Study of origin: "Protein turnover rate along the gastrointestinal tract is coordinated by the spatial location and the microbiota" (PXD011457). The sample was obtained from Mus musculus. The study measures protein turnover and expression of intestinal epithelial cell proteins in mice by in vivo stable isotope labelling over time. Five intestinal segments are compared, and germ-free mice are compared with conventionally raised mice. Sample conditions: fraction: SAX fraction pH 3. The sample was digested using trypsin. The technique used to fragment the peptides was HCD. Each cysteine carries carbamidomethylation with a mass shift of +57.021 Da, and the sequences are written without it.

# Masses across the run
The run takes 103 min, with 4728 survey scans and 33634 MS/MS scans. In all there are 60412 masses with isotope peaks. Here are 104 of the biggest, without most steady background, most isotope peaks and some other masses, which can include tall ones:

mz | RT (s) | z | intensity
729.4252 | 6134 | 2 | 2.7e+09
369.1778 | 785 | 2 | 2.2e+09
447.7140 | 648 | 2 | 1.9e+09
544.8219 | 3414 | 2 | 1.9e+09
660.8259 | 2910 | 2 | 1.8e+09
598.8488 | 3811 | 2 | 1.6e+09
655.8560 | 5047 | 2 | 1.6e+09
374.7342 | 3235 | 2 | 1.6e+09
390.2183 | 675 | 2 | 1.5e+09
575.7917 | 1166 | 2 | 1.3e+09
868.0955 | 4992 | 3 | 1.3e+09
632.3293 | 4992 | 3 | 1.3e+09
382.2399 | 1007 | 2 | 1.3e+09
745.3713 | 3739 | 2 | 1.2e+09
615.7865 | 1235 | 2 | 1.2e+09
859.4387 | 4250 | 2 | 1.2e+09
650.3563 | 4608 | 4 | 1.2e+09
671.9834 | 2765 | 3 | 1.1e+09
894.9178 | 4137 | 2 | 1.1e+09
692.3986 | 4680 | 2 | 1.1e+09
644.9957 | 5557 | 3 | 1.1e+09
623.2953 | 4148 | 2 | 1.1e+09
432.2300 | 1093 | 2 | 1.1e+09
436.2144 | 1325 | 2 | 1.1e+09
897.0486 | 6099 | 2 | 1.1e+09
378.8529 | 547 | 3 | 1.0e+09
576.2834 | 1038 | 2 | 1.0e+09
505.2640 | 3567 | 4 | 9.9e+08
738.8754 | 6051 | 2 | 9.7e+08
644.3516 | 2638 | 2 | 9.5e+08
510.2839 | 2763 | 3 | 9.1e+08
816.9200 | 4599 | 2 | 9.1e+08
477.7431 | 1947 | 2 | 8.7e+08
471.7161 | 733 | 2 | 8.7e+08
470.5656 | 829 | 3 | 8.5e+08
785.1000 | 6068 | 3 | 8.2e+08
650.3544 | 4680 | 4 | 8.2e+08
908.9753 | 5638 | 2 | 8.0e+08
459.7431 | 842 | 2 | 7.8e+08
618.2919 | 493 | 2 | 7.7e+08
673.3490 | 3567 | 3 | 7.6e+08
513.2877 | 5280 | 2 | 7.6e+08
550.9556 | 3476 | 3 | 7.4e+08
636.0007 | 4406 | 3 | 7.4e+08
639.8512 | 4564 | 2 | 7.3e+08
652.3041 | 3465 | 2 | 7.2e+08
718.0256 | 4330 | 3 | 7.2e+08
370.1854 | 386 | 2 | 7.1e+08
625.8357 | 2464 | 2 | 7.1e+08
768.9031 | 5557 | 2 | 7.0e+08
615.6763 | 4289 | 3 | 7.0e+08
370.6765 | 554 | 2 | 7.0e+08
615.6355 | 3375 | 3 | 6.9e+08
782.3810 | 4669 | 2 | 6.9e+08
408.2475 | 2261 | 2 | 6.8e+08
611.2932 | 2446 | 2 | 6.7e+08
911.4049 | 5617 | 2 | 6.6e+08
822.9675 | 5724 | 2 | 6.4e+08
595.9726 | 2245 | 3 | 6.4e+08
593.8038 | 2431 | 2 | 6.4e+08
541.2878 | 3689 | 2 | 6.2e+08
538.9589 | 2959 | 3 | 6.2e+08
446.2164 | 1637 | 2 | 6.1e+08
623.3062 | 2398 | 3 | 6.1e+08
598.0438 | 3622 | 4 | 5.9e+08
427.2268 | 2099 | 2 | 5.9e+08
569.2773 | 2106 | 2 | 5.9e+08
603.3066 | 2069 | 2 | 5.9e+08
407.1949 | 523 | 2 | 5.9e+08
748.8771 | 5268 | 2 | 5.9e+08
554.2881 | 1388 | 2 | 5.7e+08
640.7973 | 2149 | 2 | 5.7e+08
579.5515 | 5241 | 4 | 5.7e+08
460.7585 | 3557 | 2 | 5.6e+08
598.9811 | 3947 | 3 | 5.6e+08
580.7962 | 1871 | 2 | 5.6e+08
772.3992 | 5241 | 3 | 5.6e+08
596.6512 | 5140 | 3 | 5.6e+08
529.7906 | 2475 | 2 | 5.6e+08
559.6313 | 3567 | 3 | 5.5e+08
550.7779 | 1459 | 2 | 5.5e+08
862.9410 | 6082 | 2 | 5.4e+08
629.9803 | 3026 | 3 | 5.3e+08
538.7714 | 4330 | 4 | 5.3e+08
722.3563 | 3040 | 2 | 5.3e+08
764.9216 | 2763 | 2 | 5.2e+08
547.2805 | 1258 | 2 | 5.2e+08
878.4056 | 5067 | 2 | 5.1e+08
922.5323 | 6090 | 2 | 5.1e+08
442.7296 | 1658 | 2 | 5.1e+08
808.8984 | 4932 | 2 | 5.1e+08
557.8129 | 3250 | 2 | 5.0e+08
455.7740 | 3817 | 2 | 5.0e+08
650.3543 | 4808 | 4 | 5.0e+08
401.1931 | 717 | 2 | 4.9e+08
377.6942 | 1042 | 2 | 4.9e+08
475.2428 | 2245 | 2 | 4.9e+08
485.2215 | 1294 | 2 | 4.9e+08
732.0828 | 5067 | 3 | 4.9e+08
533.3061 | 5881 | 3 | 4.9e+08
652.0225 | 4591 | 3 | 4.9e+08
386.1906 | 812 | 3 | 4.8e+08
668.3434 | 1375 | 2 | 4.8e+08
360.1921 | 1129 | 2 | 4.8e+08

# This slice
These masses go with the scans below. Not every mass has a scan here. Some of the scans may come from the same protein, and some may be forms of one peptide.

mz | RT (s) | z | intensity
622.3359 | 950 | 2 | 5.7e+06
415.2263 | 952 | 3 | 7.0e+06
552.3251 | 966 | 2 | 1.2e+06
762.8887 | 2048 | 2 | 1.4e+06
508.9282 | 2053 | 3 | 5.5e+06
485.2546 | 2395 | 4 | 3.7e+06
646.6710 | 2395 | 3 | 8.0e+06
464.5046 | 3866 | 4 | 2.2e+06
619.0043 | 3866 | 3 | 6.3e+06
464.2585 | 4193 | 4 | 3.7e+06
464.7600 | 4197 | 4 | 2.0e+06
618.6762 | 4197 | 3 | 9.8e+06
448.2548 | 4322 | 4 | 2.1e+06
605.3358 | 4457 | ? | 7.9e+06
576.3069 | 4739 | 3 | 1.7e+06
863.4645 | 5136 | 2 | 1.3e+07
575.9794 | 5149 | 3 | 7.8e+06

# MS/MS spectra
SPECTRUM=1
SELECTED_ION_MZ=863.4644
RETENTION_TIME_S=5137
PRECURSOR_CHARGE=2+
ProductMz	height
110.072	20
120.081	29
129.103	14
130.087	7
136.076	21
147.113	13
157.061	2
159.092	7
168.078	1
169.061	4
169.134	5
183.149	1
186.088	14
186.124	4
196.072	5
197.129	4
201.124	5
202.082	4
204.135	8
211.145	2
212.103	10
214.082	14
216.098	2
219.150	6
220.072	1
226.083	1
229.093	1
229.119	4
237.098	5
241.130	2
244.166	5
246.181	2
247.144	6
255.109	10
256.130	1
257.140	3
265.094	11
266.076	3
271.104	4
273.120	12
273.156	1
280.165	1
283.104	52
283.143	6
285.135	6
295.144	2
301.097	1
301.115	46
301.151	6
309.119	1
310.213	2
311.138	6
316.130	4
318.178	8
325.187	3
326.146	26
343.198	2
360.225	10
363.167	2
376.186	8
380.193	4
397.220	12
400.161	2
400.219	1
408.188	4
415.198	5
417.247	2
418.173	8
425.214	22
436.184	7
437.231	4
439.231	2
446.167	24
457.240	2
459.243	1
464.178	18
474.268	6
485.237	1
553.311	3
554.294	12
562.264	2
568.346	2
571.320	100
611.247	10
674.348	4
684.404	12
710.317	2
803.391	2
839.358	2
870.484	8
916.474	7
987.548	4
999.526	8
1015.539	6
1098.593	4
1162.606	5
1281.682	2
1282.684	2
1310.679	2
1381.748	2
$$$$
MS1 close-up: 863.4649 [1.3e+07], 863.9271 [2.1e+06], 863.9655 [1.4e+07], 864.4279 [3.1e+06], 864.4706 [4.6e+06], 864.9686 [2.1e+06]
Call: TRTTVDELVFFVNGK (0.90)
From: Xanthine dehydrogenase/oxidase (Xdh, Q00519)
Fragment annotation:
120.08: immonium F
129.10: y1-H2O
130.09: y1-NH3
147.11: y1
186.12: y2-H2O
204.14: y2
241.13: b2-NH3
301.15: y3-NH3
318.18: y3
397.22: y7-NH3 2+
400.22: y4-NH3
417.25: y4
674.35: b6
803.39: b7
916.47: b8
987.55: a9
1015.54: b9
1162.61: b10

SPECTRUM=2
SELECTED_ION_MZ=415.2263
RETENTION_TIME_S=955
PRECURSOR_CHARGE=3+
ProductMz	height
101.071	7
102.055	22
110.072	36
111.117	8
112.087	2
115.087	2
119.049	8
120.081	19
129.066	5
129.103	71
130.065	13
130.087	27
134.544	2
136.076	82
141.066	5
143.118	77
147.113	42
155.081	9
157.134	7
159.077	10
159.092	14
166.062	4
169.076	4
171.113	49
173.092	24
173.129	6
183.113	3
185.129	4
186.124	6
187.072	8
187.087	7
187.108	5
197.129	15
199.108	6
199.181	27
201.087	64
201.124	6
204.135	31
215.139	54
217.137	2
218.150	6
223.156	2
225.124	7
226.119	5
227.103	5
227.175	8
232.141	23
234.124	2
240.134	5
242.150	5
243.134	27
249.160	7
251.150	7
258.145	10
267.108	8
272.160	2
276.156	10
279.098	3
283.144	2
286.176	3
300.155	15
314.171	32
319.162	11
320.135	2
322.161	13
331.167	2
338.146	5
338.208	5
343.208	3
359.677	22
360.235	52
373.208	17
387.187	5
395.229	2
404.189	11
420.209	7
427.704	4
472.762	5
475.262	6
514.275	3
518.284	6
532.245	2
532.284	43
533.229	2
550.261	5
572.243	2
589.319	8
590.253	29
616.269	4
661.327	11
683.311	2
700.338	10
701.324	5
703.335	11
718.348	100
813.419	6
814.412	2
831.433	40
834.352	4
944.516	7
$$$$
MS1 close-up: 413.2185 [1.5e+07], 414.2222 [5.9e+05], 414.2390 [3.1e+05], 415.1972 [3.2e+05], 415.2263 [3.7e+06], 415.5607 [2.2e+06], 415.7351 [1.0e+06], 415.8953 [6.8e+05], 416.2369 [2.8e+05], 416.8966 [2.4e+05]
Call: VAELLGEGDGRK (0.98)
From: Kinesin light chain 4 (Klc4, Q9DBS5)
Fragment annotation:
102.06: immonium E
112.09: immonium R-NH3
129.10: y1-H2O
130.09: y1-NH3
143.12: a2
147.11: y1
171.11: b2
272.16: a3
300.16: b3
314.17: internal AEL
322.16: y6-H2O 2+
331.17: y6 2+
343.21: y3-NH3
359.68: y7 2+
360.24: y3
395.23: b4-H2O
472.76: y9 2+
475.26: y4
514.28: y5-H2O
532.28: y5
661.33: y6
700.34: y7-H2O
701.32: y7-NH3
718.35: y7
813.42: y8-H2O
814.41: y8-NH3
831.43: y8
944.52: y9

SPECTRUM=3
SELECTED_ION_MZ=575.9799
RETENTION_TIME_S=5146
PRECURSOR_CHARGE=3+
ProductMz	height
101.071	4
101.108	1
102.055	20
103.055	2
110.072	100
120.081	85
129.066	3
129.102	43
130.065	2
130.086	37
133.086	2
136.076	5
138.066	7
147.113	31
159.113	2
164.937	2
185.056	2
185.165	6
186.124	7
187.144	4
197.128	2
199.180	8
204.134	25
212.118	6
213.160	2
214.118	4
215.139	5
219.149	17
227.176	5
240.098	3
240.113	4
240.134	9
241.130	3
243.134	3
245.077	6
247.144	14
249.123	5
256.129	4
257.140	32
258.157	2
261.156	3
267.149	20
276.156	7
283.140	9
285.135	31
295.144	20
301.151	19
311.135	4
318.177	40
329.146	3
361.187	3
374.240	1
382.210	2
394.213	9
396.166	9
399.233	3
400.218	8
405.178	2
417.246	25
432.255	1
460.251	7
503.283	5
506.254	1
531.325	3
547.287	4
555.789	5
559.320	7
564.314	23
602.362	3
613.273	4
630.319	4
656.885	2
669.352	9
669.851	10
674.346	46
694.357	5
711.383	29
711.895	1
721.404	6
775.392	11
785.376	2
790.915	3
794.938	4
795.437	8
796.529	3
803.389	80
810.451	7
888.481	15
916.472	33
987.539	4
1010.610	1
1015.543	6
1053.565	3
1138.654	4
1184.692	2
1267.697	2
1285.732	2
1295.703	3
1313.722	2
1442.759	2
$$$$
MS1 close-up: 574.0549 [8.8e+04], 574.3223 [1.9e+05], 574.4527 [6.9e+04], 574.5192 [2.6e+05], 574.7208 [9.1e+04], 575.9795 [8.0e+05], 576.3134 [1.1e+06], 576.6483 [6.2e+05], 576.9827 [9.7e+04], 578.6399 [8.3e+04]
The same neutral mass as scan 1, in a different charge state and at about the same time. Shared peaks include scan 1's b6, b7, b8, b9, y1, y2, y3 and y4.
Call: TRTTVDELVFFVNGK (0.99)
From: Xanthine dehydrogenase/oxidase (Xdh, Q00519)
Fragment annotation:
101.11: immonium K
102.06: immonium E
120.08: immonium F
129.10: y1-H2O
130.09: y1-NH3
147.11: y1
185.17: internal LV-CO
186.12: y2-H2O
204.13: y2
213.16: internal LV
214.12: internal VN
215.14: internal EL-CO
219.15: internal VF-CO
241.13: b2-NH3
243.13: internal EL
245.08: internal DE
247.14: internal VF
258.16: b2
267.15: internal FF-CO
295.14: internal FF
301.15: y3-NH3
318.18: y3
361.19: internal FVN
394.21: internal VFF
399.23: y4-H2O
400.22: y4-NH3
417.25: y4
432.26: a4
460.25: b4
531.33: a5
547.29: y5-NH3
559.32: b5
564.31: y5
674.35: b6
694.36: y6-NH3
711.38: y6
775.39: a7
785.38: b7-H2O
803.39: b7
810.45: y7
888.48: a8
916.47: b8
1015.54: b9

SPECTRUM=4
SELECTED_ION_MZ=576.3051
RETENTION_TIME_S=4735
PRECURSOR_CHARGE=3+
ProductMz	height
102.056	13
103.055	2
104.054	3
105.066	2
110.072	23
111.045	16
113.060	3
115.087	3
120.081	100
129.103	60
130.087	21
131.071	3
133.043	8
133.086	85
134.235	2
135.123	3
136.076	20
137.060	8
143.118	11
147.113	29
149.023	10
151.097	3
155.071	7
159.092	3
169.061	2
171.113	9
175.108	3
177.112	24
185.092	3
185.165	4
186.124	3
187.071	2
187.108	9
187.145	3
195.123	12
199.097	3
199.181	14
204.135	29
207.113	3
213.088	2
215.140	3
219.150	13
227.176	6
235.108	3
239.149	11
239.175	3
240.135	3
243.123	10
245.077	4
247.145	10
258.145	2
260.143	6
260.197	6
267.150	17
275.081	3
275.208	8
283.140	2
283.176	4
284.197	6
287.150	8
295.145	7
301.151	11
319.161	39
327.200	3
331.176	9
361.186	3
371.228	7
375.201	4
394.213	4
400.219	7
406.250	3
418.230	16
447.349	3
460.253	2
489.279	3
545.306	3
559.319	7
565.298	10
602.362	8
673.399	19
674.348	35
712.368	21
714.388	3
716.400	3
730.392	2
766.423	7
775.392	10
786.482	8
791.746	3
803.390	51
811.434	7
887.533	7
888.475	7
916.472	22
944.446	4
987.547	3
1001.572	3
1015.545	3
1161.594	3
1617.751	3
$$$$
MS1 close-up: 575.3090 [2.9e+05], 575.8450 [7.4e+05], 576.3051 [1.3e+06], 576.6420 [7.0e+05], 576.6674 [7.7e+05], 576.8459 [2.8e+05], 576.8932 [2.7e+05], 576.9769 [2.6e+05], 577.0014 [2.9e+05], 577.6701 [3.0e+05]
Compared with scan 3, this peptide measures about 0.98 Da heavier. Shared peaks include scan 3's b4, b5, b6, b7, b8, b9, y1 and y2. Moved by the same mass: that scan's y3 to 319.16, y4 to 418.23, y5 to 565.30, y6 to 712.37, y7 to 811.43.
Call: TRTTVDELVFFVN(+0.98)GK (0.99)
From: Xanthine dehydrogenase/oxidase (Xdh, Q00519)
Fragment annotation:
102.06: immonium E
120.08: immonium F
129.10: y1-H2O
130.09: y1-NH3
147.11: y1
186.12: y2-H2O
187.11: y2-NH3
204.14: y2
301.15: y3-H2O
319.16: y3
394.21: internal VFF
400.22: y4-H2O
418.23: y4
460.25: b4
559.32: b5
565.30: y5
674.35: b6
712.37: y6
775.39: a7
803.39: b7
811.43: y7
888.48: a8
916.47: b8
987.55: a9
1015.55: b9

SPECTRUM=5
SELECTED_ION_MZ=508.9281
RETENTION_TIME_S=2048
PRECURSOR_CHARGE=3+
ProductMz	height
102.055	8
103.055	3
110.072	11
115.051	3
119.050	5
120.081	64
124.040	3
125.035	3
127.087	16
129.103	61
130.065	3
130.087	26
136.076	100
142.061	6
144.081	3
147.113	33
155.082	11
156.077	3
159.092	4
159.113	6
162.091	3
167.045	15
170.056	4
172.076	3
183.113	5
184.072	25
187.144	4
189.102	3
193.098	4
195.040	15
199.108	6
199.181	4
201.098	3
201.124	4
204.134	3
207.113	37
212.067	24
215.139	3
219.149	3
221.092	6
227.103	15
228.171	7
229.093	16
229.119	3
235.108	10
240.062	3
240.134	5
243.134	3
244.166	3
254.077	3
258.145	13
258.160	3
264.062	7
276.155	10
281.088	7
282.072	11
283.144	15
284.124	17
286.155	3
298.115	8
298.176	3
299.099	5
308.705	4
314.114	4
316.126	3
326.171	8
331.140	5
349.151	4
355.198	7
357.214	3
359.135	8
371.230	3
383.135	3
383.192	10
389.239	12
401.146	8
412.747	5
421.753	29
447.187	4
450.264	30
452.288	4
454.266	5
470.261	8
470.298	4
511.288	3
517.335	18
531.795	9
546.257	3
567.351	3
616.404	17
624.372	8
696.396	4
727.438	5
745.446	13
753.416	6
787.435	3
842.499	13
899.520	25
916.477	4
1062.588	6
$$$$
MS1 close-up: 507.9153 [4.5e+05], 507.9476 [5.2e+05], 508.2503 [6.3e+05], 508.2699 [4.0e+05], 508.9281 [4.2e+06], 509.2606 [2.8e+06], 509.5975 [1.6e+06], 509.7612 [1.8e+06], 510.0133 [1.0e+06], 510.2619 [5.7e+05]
Call: NNSFYGPEVKIEK (0.99)
From: Xanthine dehydrogenase/oxidase (Xdh, Q00519)
Fragment annotation:
102.06: immonium E
120.08: immonium F
127.09: internal GP-CO
129.10: y1-H2O
130.09: y1-NH3
136.08: immonium Y
147.11: y1
155.08: internal GP
193.10: internal YG-CO
199.11: internal PE-CO
201.10: a2
201.12: internal EV-CO
207.11: internal SF-CO
212.07: b2-NH3
215.14: internal IE-CO
221.09: internal YG
227.10: internal PE
228.17: internal VK
229.09: b2
229.12: internal EV
235.11: internal SF
243.13: internal IE
258.15: y2-H2O
276.16: y2
284.12: internal GPE
298.12: b3-H2O
299.10: b3-NH3
308.71: y5 2+
316.13: b3
326.17: internal PEV
331.14: internal NSF-H2O
349.15: internal NSF
357.21: internal EVK
371.23: y3-H2O
383.19: internal GPEV
389.24: y3
412.75: y7-H2O 2+
421.75: y7 2+
447.19: internal YGPE
450.26: y8 2+
454.27: internal PEVK
470.30: internal EVKI
517.34: y4
531.80: y9 2+
567.35: internal PEVKI
616.40: y5
696.40: internal PEVKIE
727.44: y6-H2O
745.45: y6
842.50: y7
899.52: y8
1062.59: y9

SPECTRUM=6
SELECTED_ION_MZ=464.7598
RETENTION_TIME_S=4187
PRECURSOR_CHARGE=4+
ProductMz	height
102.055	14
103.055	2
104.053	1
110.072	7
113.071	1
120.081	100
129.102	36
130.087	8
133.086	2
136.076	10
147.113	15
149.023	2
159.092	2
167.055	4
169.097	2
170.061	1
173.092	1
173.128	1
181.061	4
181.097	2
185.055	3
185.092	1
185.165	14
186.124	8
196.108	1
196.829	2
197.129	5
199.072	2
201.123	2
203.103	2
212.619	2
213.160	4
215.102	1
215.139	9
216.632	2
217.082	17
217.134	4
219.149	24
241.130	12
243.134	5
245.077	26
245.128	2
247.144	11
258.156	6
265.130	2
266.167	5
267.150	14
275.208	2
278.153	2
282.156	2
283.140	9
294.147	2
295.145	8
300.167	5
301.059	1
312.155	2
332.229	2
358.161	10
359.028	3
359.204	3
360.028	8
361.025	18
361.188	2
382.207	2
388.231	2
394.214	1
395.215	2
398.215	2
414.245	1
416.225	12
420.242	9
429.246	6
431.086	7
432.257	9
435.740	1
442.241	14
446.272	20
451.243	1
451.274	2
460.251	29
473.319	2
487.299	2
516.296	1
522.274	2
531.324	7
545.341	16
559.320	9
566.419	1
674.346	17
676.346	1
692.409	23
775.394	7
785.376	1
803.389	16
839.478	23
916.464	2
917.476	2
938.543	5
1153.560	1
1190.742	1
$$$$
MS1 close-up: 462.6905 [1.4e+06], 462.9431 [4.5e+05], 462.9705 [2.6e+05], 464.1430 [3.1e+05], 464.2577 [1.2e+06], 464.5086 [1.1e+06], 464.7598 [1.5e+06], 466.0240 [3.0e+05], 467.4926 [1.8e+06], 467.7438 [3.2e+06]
Call: TRTTVDELVFFVNGKK as its M+2 isotope (0.99)
From: Xanthine dehydrogenase/oxidase (Xdh, Q00519)
Fragment annotation:
102.06: immonium E
120.08: immonium F
129.10: y1-H2O
130.09: y1-NH3
147.11: y1
173.13: internal TV-CO
185.09: internal TT-H2O
185.17: internal LV-CO
186.12: internal GK
201.12: internal TV
203.10: internal TT
213.16: internal LV
215.10: internal VD
215.14: internal EL-CO
217.08: internal DE-CO
219.15: internal VF-CO
241.13: b2-NH3
243.13: internal EL
245.08: internal DE
247.14: internal VF
258.16: b2
267.15: internal FF-CO
275.21: y2
295.15: internal FF
300.17: internal NGK
332.23: y3
358.16: internal DEL
359.20: b3
361.19: internal FVN
394.21: internal VFF
420.24: y7 2+
429.25: y4-NH3
432.26: a4
442.24: b4-H2O
446.27: y4
460.25: b4
531.32: a5
545.34: y5
559.32: b5
674.35: b6
692.41: y6
775.39: a7
785.38: b7-H2O
803.39: b7
839.48: y7
938.54: y8

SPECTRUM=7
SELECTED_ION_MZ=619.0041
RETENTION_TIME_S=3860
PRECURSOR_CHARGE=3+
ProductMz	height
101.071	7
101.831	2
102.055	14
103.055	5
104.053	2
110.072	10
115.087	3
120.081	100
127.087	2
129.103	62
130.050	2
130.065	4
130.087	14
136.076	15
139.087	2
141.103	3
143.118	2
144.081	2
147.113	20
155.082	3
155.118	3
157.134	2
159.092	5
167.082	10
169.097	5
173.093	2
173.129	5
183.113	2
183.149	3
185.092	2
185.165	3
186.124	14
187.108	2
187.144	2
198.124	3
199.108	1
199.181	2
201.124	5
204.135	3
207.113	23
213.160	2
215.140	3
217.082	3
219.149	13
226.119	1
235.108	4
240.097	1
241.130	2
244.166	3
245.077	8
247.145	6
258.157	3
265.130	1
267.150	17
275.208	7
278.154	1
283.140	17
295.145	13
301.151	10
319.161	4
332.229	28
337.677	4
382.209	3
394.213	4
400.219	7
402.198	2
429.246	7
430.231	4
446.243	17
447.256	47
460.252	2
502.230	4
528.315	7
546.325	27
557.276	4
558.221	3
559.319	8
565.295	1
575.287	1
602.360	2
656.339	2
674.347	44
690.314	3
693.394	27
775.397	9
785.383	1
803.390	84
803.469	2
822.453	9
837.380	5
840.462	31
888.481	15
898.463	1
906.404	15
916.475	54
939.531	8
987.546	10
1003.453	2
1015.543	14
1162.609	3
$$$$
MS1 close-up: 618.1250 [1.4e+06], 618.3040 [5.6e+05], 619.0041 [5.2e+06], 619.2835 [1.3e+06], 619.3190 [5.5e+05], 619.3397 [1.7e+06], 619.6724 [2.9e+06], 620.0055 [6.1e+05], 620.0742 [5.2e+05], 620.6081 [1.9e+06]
Against scan 4, the neutral mass is about 128.10 Da heavier. Shared peaks include that scan's b4, b5, b6, b7, b8, b9 and y1. Shifted by that mass: that scan's y2 to 332.23 (y3 here), y3 to 447.26 (y4 here), y4 to 546.33 (y5 here), y5 to 693.39 (y6 here), y6 to 840.46 (y7 here).
Call: TRTTVDELVFFVN(+0.98)GKK (0.99)
From: Xanthine dehydrogenase/oxidase (Xdh, Q00519)
Fragment annotation:
102.06: immonium E
120.08: immonium F
129.10: y1-H2O
130.09: y1-NH3
147.11: y1
173.13: internal TV-CO
183.11: internal TV-H2O
185.17: internal LV-CO
186.12: internal GK
201.12: internal TV
213.16: internal LV
217.08: internal DE-CO
219.15: internal VF-CO
241.13: b2-NH3
245.08: internal DE
247.15: internal VF
258.16: b2
267.15: internal FF-CO
275.21: y2
295.15: internal FF
301.15: internal N(+0.98)GK
332.23: y3
337.68: b6 2+
394.21: internal VFF
400.22: internal VN(+0.98)GK
402.20: b7 2+
429.25: y4-H2O
430.23: y4-NH3
447.26: y4
460.25: b4
546.33: y5
559.32: b5
656.34: b6-H2O
674.35: b6
693.39: y6
775.40: a7
785.38: b7-H2O
803.39: b7
840.46: y7
888.48: a8
898.46: b8-H2O
916.48: b8
939.53: y8
987.55: a9
1015.54: b9
1162.61: b10

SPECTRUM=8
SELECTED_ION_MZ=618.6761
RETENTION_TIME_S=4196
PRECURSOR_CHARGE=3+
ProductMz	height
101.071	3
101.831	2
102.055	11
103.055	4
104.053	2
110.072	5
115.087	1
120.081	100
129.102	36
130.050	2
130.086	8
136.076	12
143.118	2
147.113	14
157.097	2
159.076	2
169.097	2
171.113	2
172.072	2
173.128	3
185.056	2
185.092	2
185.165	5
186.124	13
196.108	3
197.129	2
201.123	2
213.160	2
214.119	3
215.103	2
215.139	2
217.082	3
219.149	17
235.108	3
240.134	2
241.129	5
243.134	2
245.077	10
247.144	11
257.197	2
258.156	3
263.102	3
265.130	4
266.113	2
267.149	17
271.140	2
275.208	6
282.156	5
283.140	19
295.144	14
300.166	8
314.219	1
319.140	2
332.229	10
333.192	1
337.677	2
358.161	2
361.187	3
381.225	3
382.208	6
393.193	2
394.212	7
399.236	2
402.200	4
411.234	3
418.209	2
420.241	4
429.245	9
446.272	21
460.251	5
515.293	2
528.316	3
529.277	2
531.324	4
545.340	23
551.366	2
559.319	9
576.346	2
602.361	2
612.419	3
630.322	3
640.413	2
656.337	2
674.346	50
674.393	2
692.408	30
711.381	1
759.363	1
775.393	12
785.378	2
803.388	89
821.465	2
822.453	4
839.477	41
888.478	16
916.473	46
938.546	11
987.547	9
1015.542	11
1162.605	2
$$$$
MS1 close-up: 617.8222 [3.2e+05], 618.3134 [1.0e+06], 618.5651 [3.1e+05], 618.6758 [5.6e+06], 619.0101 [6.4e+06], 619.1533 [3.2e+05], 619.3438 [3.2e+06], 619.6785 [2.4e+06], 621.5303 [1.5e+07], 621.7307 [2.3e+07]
Compared with scan 7, the neutral mass is about 0.98 Da lighter. Recurring here: scan 7's b7, b7 2+, b8, b9, b10, y1, y2 and y3. Shifted by that mass: that scan's y4 to 446.27, y5 to 545.34, y6 to 692.41, y7 to 839.48, y8 to 938.55.
Call: TRTTVDELVFFVNGKK (0.99)
From: Xanthine dehydrogenase/oxidase (Xdh, Q00519)
Fragment annotation:
102.06: immonium E
120.08: immonium F
129.10: y1-H2O
130.09: y1-NH3
147.11: y1
172.07: internal NG
173.13: internal TV-CO
185.17: internal LV-CO
186.12: internal GK
201.12: internal TV
213.16: internal LV
214.12: internal VN
215.10: internal VD
215.14: internal EL-CO
217.08: internal DE-CO
219.15: internal VF-CO
241.13: b2-NH3
243.13: internal EL
245.08: internal DE
247.14: internal VF
257.20: y2-H2O
258.16: b2
267.15: internal FF-CO
271.14: internal VNG
275.21: y2
295.14: internal FF
300.17: internal NGK
314.22: y3-H2O
332.23: y3
337.68: b6 2+
358.16: internal DEL
361.19: internal FVN
393.19: b7-H2O 2+
394.21: internal VFF
399.24: internal VNGK
402.20: b7 2+
418.21: internal FVNG
420.24: y7 2+
429.25: y4-NH3
446.27: y4
460.25: b4
528.32: y5-NH3
531.32: a5
545.34: y5
559.32: b5
656.34: b6-H2O
674.35: b6
692.41: y6
775.39: a7
785.38: b7-H2O
803.39: b7
822.45: y7-NH3
839.48: y7
888.48: a8
916.47: b8
938.55: y8
987.55: a9
1015.54: b9
1162.61: b10

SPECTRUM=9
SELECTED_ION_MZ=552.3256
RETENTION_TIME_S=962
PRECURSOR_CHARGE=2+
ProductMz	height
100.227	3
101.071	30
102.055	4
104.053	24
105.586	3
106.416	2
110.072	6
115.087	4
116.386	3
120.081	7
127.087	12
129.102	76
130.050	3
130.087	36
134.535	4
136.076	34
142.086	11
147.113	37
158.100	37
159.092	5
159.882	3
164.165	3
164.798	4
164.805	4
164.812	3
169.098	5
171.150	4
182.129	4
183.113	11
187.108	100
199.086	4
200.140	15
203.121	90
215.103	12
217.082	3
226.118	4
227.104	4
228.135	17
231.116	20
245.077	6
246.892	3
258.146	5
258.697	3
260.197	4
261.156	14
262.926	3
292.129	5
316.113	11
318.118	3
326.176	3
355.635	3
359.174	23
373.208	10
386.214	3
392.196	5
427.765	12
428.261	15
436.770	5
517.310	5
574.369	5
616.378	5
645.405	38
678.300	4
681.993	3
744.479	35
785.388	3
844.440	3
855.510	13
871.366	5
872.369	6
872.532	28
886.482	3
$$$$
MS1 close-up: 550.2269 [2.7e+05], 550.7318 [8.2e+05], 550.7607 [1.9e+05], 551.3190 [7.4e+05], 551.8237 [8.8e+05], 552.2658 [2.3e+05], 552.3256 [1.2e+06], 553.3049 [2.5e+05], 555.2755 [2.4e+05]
Call: MVQVASRALK as its M+1 isotope (0.99)
From: Xanthine dehydrogenase/oxidase (Xdh, Q00519)
Fragment annotation:
101.07: immonium Q
104.05: immonium M
129.10: y1-H2O
130.09: y1-NH3
147.11: y1
200.14: internal VQ-CO
203.12: a2
228.14: internal VQ
231.12: b2
258.15: internal VAS
260.20: y2
359.17: b3
386.21: internal ASRA
427.77: y8-H2O 2+
428.26: y8-NH3 2+
436.77: y8 2+
574.37: y5
645.41: y6
744.48: y7
855.51: y8-NH3
872.53: y8

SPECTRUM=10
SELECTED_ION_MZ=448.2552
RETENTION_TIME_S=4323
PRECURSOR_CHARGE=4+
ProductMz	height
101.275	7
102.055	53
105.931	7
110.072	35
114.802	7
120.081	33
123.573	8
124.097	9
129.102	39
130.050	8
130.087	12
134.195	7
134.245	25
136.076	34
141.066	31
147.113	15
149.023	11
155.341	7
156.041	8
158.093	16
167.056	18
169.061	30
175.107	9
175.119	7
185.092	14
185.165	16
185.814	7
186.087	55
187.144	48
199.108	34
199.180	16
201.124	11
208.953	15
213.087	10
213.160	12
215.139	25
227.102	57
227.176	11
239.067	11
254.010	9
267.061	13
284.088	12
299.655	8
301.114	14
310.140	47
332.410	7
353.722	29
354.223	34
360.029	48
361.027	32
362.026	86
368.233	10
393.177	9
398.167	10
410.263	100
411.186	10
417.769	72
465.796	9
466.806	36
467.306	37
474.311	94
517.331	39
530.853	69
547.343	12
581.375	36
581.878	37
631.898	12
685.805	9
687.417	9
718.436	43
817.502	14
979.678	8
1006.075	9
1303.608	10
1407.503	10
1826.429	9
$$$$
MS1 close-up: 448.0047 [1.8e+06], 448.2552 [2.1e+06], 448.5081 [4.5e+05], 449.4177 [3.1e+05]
Call: NADPETTLLVYLRRK as its M+1 isotope (0.99)
From: Xanthine dehydrogenase/oxidase (Xdh, Q00519)
Fragment annotation:
102.06: immonium E
129.10: y1-H2O
130.09: y1-NH3
136.08: immonium Y
147.11: y1
158.09: a2
169.06: b2-NH3
186.09: b2
284.09: b3-NH3
301.11: b3
368.23: y5 2+
398.17: b4
417.77: y6 2+
465.80: y7-NH3 2+
474.31: y7 2+
530.85: y8 2+
581.38: y9 2+
581.88: y9 2+ M+1
631.90: y10 2+
687.42: y11-H2O 2+
718.44: y5-NH3
817.50: y6-NH3

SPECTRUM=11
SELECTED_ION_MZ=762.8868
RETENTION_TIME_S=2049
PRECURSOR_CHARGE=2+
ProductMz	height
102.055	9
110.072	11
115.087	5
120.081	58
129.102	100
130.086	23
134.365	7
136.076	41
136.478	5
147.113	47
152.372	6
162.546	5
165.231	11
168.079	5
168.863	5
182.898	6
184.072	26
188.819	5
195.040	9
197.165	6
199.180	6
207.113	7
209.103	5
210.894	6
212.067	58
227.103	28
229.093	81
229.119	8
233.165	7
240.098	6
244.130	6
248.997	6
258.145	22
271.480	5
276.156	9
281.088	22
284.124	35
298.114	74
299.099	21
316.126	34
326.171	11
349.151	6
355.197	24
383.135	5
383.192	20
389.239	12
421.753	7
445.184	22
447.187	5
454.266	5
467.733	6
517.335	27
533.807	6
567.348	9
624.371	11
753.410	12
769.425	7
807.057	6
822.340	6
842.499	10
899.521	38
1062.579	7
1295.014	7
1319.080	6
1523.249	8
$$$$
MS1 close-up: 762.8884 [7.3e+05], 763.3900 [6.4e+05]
The same neutral mass as scan 5, at another charge and at about the same time. Recurring here: scan 5's y1, y2, y3, y4, y7, y7 2+, y8 and y9.
Call: NNSFYGPEVKIEK (0.99)
From: Xanthine dehydrogenase/oxidase (Xdh, Q00519)
Fragment annotation:
102.06: immonium E
120.08: immonium F
129.10: y1-H2O
130.09: y1-NH3
136.08: immonium Y
147.11: y1
212.07: b2-NH3
227.10: internal PE
229.09: b2
229.12: internal EV
258.15: y2-H2O
276.16: y2
284.12: internal GPE
298.11: b3-H2O
299.10: b3-NH3
316.13: b3
326.17: internal PEV
349.15: internal NSF
383.19: internal GPEV
389.24: y3
421.75: y7 2+
445.18: b4-H2O
447.19: internal YGPE
454.27: internal PEVK
517.34: y4
567.35: internal PEVKI
842.50: y7
899.52: y8
1062.58: y9

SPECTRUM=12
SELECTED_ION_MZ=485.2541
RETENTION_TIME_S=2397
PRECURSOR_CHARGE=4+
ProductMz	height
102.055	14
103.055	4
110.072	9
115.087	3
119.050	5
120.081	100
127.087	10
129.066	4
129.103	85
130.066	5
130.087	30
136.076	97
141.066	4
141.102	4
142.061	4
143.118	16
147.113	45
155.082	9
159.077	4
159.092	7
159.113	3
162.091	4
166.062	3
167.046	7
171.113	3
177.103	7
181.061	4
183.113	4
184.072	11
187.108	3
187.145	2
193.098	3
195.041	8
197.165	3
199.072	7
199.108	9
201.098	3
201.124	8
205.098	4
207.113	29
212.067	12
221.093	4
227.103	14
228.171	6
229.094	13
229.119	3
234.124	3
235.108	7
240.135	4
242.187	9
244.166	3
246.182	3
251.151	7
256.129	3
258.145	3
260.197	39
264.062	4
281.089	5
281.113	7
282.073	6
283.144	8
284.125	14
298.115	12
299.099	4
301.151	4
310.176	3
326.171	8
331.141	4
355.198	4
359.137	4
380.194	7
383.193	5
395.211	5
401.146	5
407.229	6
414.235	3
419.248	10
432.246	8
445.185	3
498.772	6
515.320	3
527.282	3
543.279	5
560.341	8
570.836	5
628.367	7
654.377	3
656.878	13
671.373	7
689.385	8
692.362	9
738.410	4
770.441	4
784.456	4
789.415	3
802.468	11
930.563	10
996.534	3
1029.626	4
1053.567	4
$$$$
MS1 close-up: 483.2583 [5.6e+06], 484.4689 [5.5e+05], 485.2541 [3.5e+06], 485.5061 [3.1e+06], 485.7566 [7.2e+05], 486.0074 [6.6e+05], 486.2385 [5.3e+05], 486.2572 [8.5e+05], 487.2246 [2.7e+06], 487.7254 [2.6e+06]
Against scan 5, the neutral mass is about 413.22 Da heavier. Recurring here: that scan's b2 and y1. Moved by the same mass, divided by the ion's charge: that scan's y2 to 689.39 (y6 here), y3 to 802.47 (y7 here), y4 to 930.56 (y8 here), y5 to 1029.63 (y9 here), y5 2+ to 515.32 (y9 2+ here).
Call: NNSFYGPEVKIEKGDLK (0.99)
From: Xanthine dehydrogenase/oxidase (Xdh, Q00519)
Fragment annotation:
102.06: immonium E
120.08: immonium F
127.09: internal GP-CO
129.10: y1-H2O
130.09: y1-NH3
136.08: immonium Y
147.11: y1
155.08: internal GP
193.10: internal YG-CO
199.11: internal PE-CO
201.10: a2
201.12: internal EV-CO
207.11: internal SF-CO
212.07: b2-NH3
221.09: internal YG
227.10: internal PE
228.17: internal VK
229.09: b2
229.12: internal EV
235.11: internal SF
240.14: internal EK-H2O
242.19: y2-H2O
258.15: internal EK
260.20: y2
284.13: internal GPE
298.12: b3-H2O
299.10: b3-NH3
301.15: internal KGD
326.17: internal PEV
383.19: internal GPEV
414.24: y4-H2O
419.25: y11 3+
432.25: y4
445.19: b4-H2O
515.32: y9 2+
560.34: y5
570.84: y10-H2O 2+
628.37: y11 2+
656.88: y12 2+
671.37: y6-H2O
689.39: y6
738.41: y13 2+
784.46: y7-H2O
802.47: y7
930.56: y8
1029.63: y9

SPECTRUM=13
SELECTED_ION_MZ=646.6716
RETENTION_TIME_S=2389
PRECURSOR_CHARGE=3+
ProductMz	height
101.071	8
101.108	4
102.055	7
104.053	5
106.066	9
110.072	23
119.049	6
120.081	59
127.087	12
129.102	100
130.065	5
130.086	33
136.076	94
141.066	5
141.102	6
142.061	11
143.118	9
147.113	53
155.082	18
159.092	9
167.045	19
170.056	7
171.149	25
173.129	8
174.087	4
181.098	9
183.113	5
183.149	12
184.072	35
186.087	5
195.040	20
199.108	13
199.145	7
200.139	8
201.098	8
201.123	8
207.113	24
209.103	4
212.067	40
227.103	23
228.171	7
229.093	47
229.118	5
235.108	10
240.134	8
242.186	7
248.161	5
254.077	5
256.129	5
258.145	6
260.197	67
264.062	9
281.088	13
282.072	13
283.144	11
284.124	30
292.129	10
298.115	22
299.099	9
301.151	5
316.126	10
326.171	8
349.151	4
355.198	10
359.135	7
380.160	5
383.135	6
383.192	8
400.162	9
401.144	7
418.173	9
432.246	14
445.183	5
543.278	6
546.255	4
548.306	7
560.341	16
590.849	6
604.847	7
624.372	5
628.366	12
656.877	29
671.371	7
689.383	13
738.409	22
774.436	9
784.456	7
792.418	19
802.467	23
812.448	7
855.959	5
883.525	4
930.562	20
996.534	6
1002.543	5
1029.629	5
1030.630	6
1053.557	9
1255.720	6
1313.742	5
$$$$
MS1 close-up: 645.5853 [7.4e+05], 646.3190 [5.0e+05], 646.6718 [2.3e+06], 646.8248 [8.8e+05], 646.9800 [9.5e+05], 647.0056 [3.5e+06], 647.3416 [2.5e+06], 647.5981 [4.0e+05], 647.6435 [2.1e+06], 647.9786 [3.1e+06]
The same neutral mass as scan 12, in a different charge state and at about the same time. The peaks in common include that scan's y5, y6, y7, y8, y9, y11 2+, y12 2+ and y13 2+.
Call: NNSFYGPEVKIEKGDLK (0.99)
From: Xanthine dehydrogenase/oxidase (Xdh, Q00519)
Fragment annotation:
101.11: immonium K
102.06: immonium E
120.08: immonium F
127.09: internal GP-CO
129.10: y1-H2O
130.09: y1-NH3
136.08: immonium Y
147.11: y1
155.08: internal GP
199.11: internal PE-CO
201.10: a2
201.12: internal EV-CO
207.11: internal SF-CO
212.07: b2-NH3
227.10: internal PE
228.17: internal VK
229.09: b2
229.12: internal EV
235.11: internal SF
240.13: internal EK-H2O
242.19: y2-H2O
258.15: internal EK
260.20: y2
284.12: internal GPE
298.12: b3-H2O
299.10: b3-NH3
301.15: internal KGD
316.13: b3
326.17: internal PEV
349.15: internal NSF
383.19: internal GPEV
432.25: y4
445.18: b4-H2O
560.34: y5
628.37: y11 2+
656.88: y12 2+
671.37: y6-H2O
689.38: y6
738.41: y13 2+
784.46: y7-H2O
802.47: y7
930.56: y8
1029.63: y9
1030.63: y9 M+1
1255.72: y11

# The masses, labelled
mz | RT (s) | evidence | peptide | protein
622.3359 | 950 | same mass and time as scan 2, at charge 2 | VAELLGEGDGRK | Klc4
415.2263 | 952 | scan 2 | VAELLGEGDGRK | Klc4
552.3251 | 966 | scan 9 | MVQVASRALK as its M+1 isotope | Xdh
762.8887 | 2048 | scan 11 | NNSFYGPEVKIEK | Xdh
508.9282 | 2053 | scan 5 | NNSFYGPEVKIEK | Xdh
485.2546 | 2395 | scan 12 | NNSFYGPEVKIEKGDLK | Xdh
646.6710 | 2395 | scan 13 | NNSFYGPEVKIEKGDLK | Xdh
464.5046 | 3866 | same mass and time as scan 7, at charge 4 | TRTTVDELVFFVN(+0.98)GKK | Xdh
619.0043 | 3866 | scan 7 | TRTTVDELVFFVN(+0.98)GKK | Xdh
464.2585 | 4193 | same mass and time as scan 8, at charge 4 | TRTTVDELVFFVNGKK | Xdh
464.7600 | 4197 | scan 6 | TRTTVDELVFFVNGKK as its M+2 isotope | Xdh
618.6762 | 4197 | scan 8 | TRTTVDELVFFVNGKK | Xdh
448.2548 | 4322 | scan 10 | NADPETTLLVYLRRK as its M+1 isotope | Xdh
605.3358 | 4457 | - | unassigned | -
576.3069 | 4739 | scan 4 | TRTTVDELVFFVN(+0.98)GK | Xdh
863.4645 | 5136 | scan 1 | TRTTVDELVFFVNGK | Xdh
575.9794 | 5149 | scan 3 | TRTTVDELVFFVNGK | Xdh

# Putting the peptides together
- Scans 1, 3, 4, 5, 6, 7, 8, 9, 10, 11, 12 and 13: 6 peptides of Xanthine dehydrogenase/oxidase (Xdh, Q00519). These scans cover residues 2-17, 22-36, 707-723 and 1049-1058 of its 1335 residues.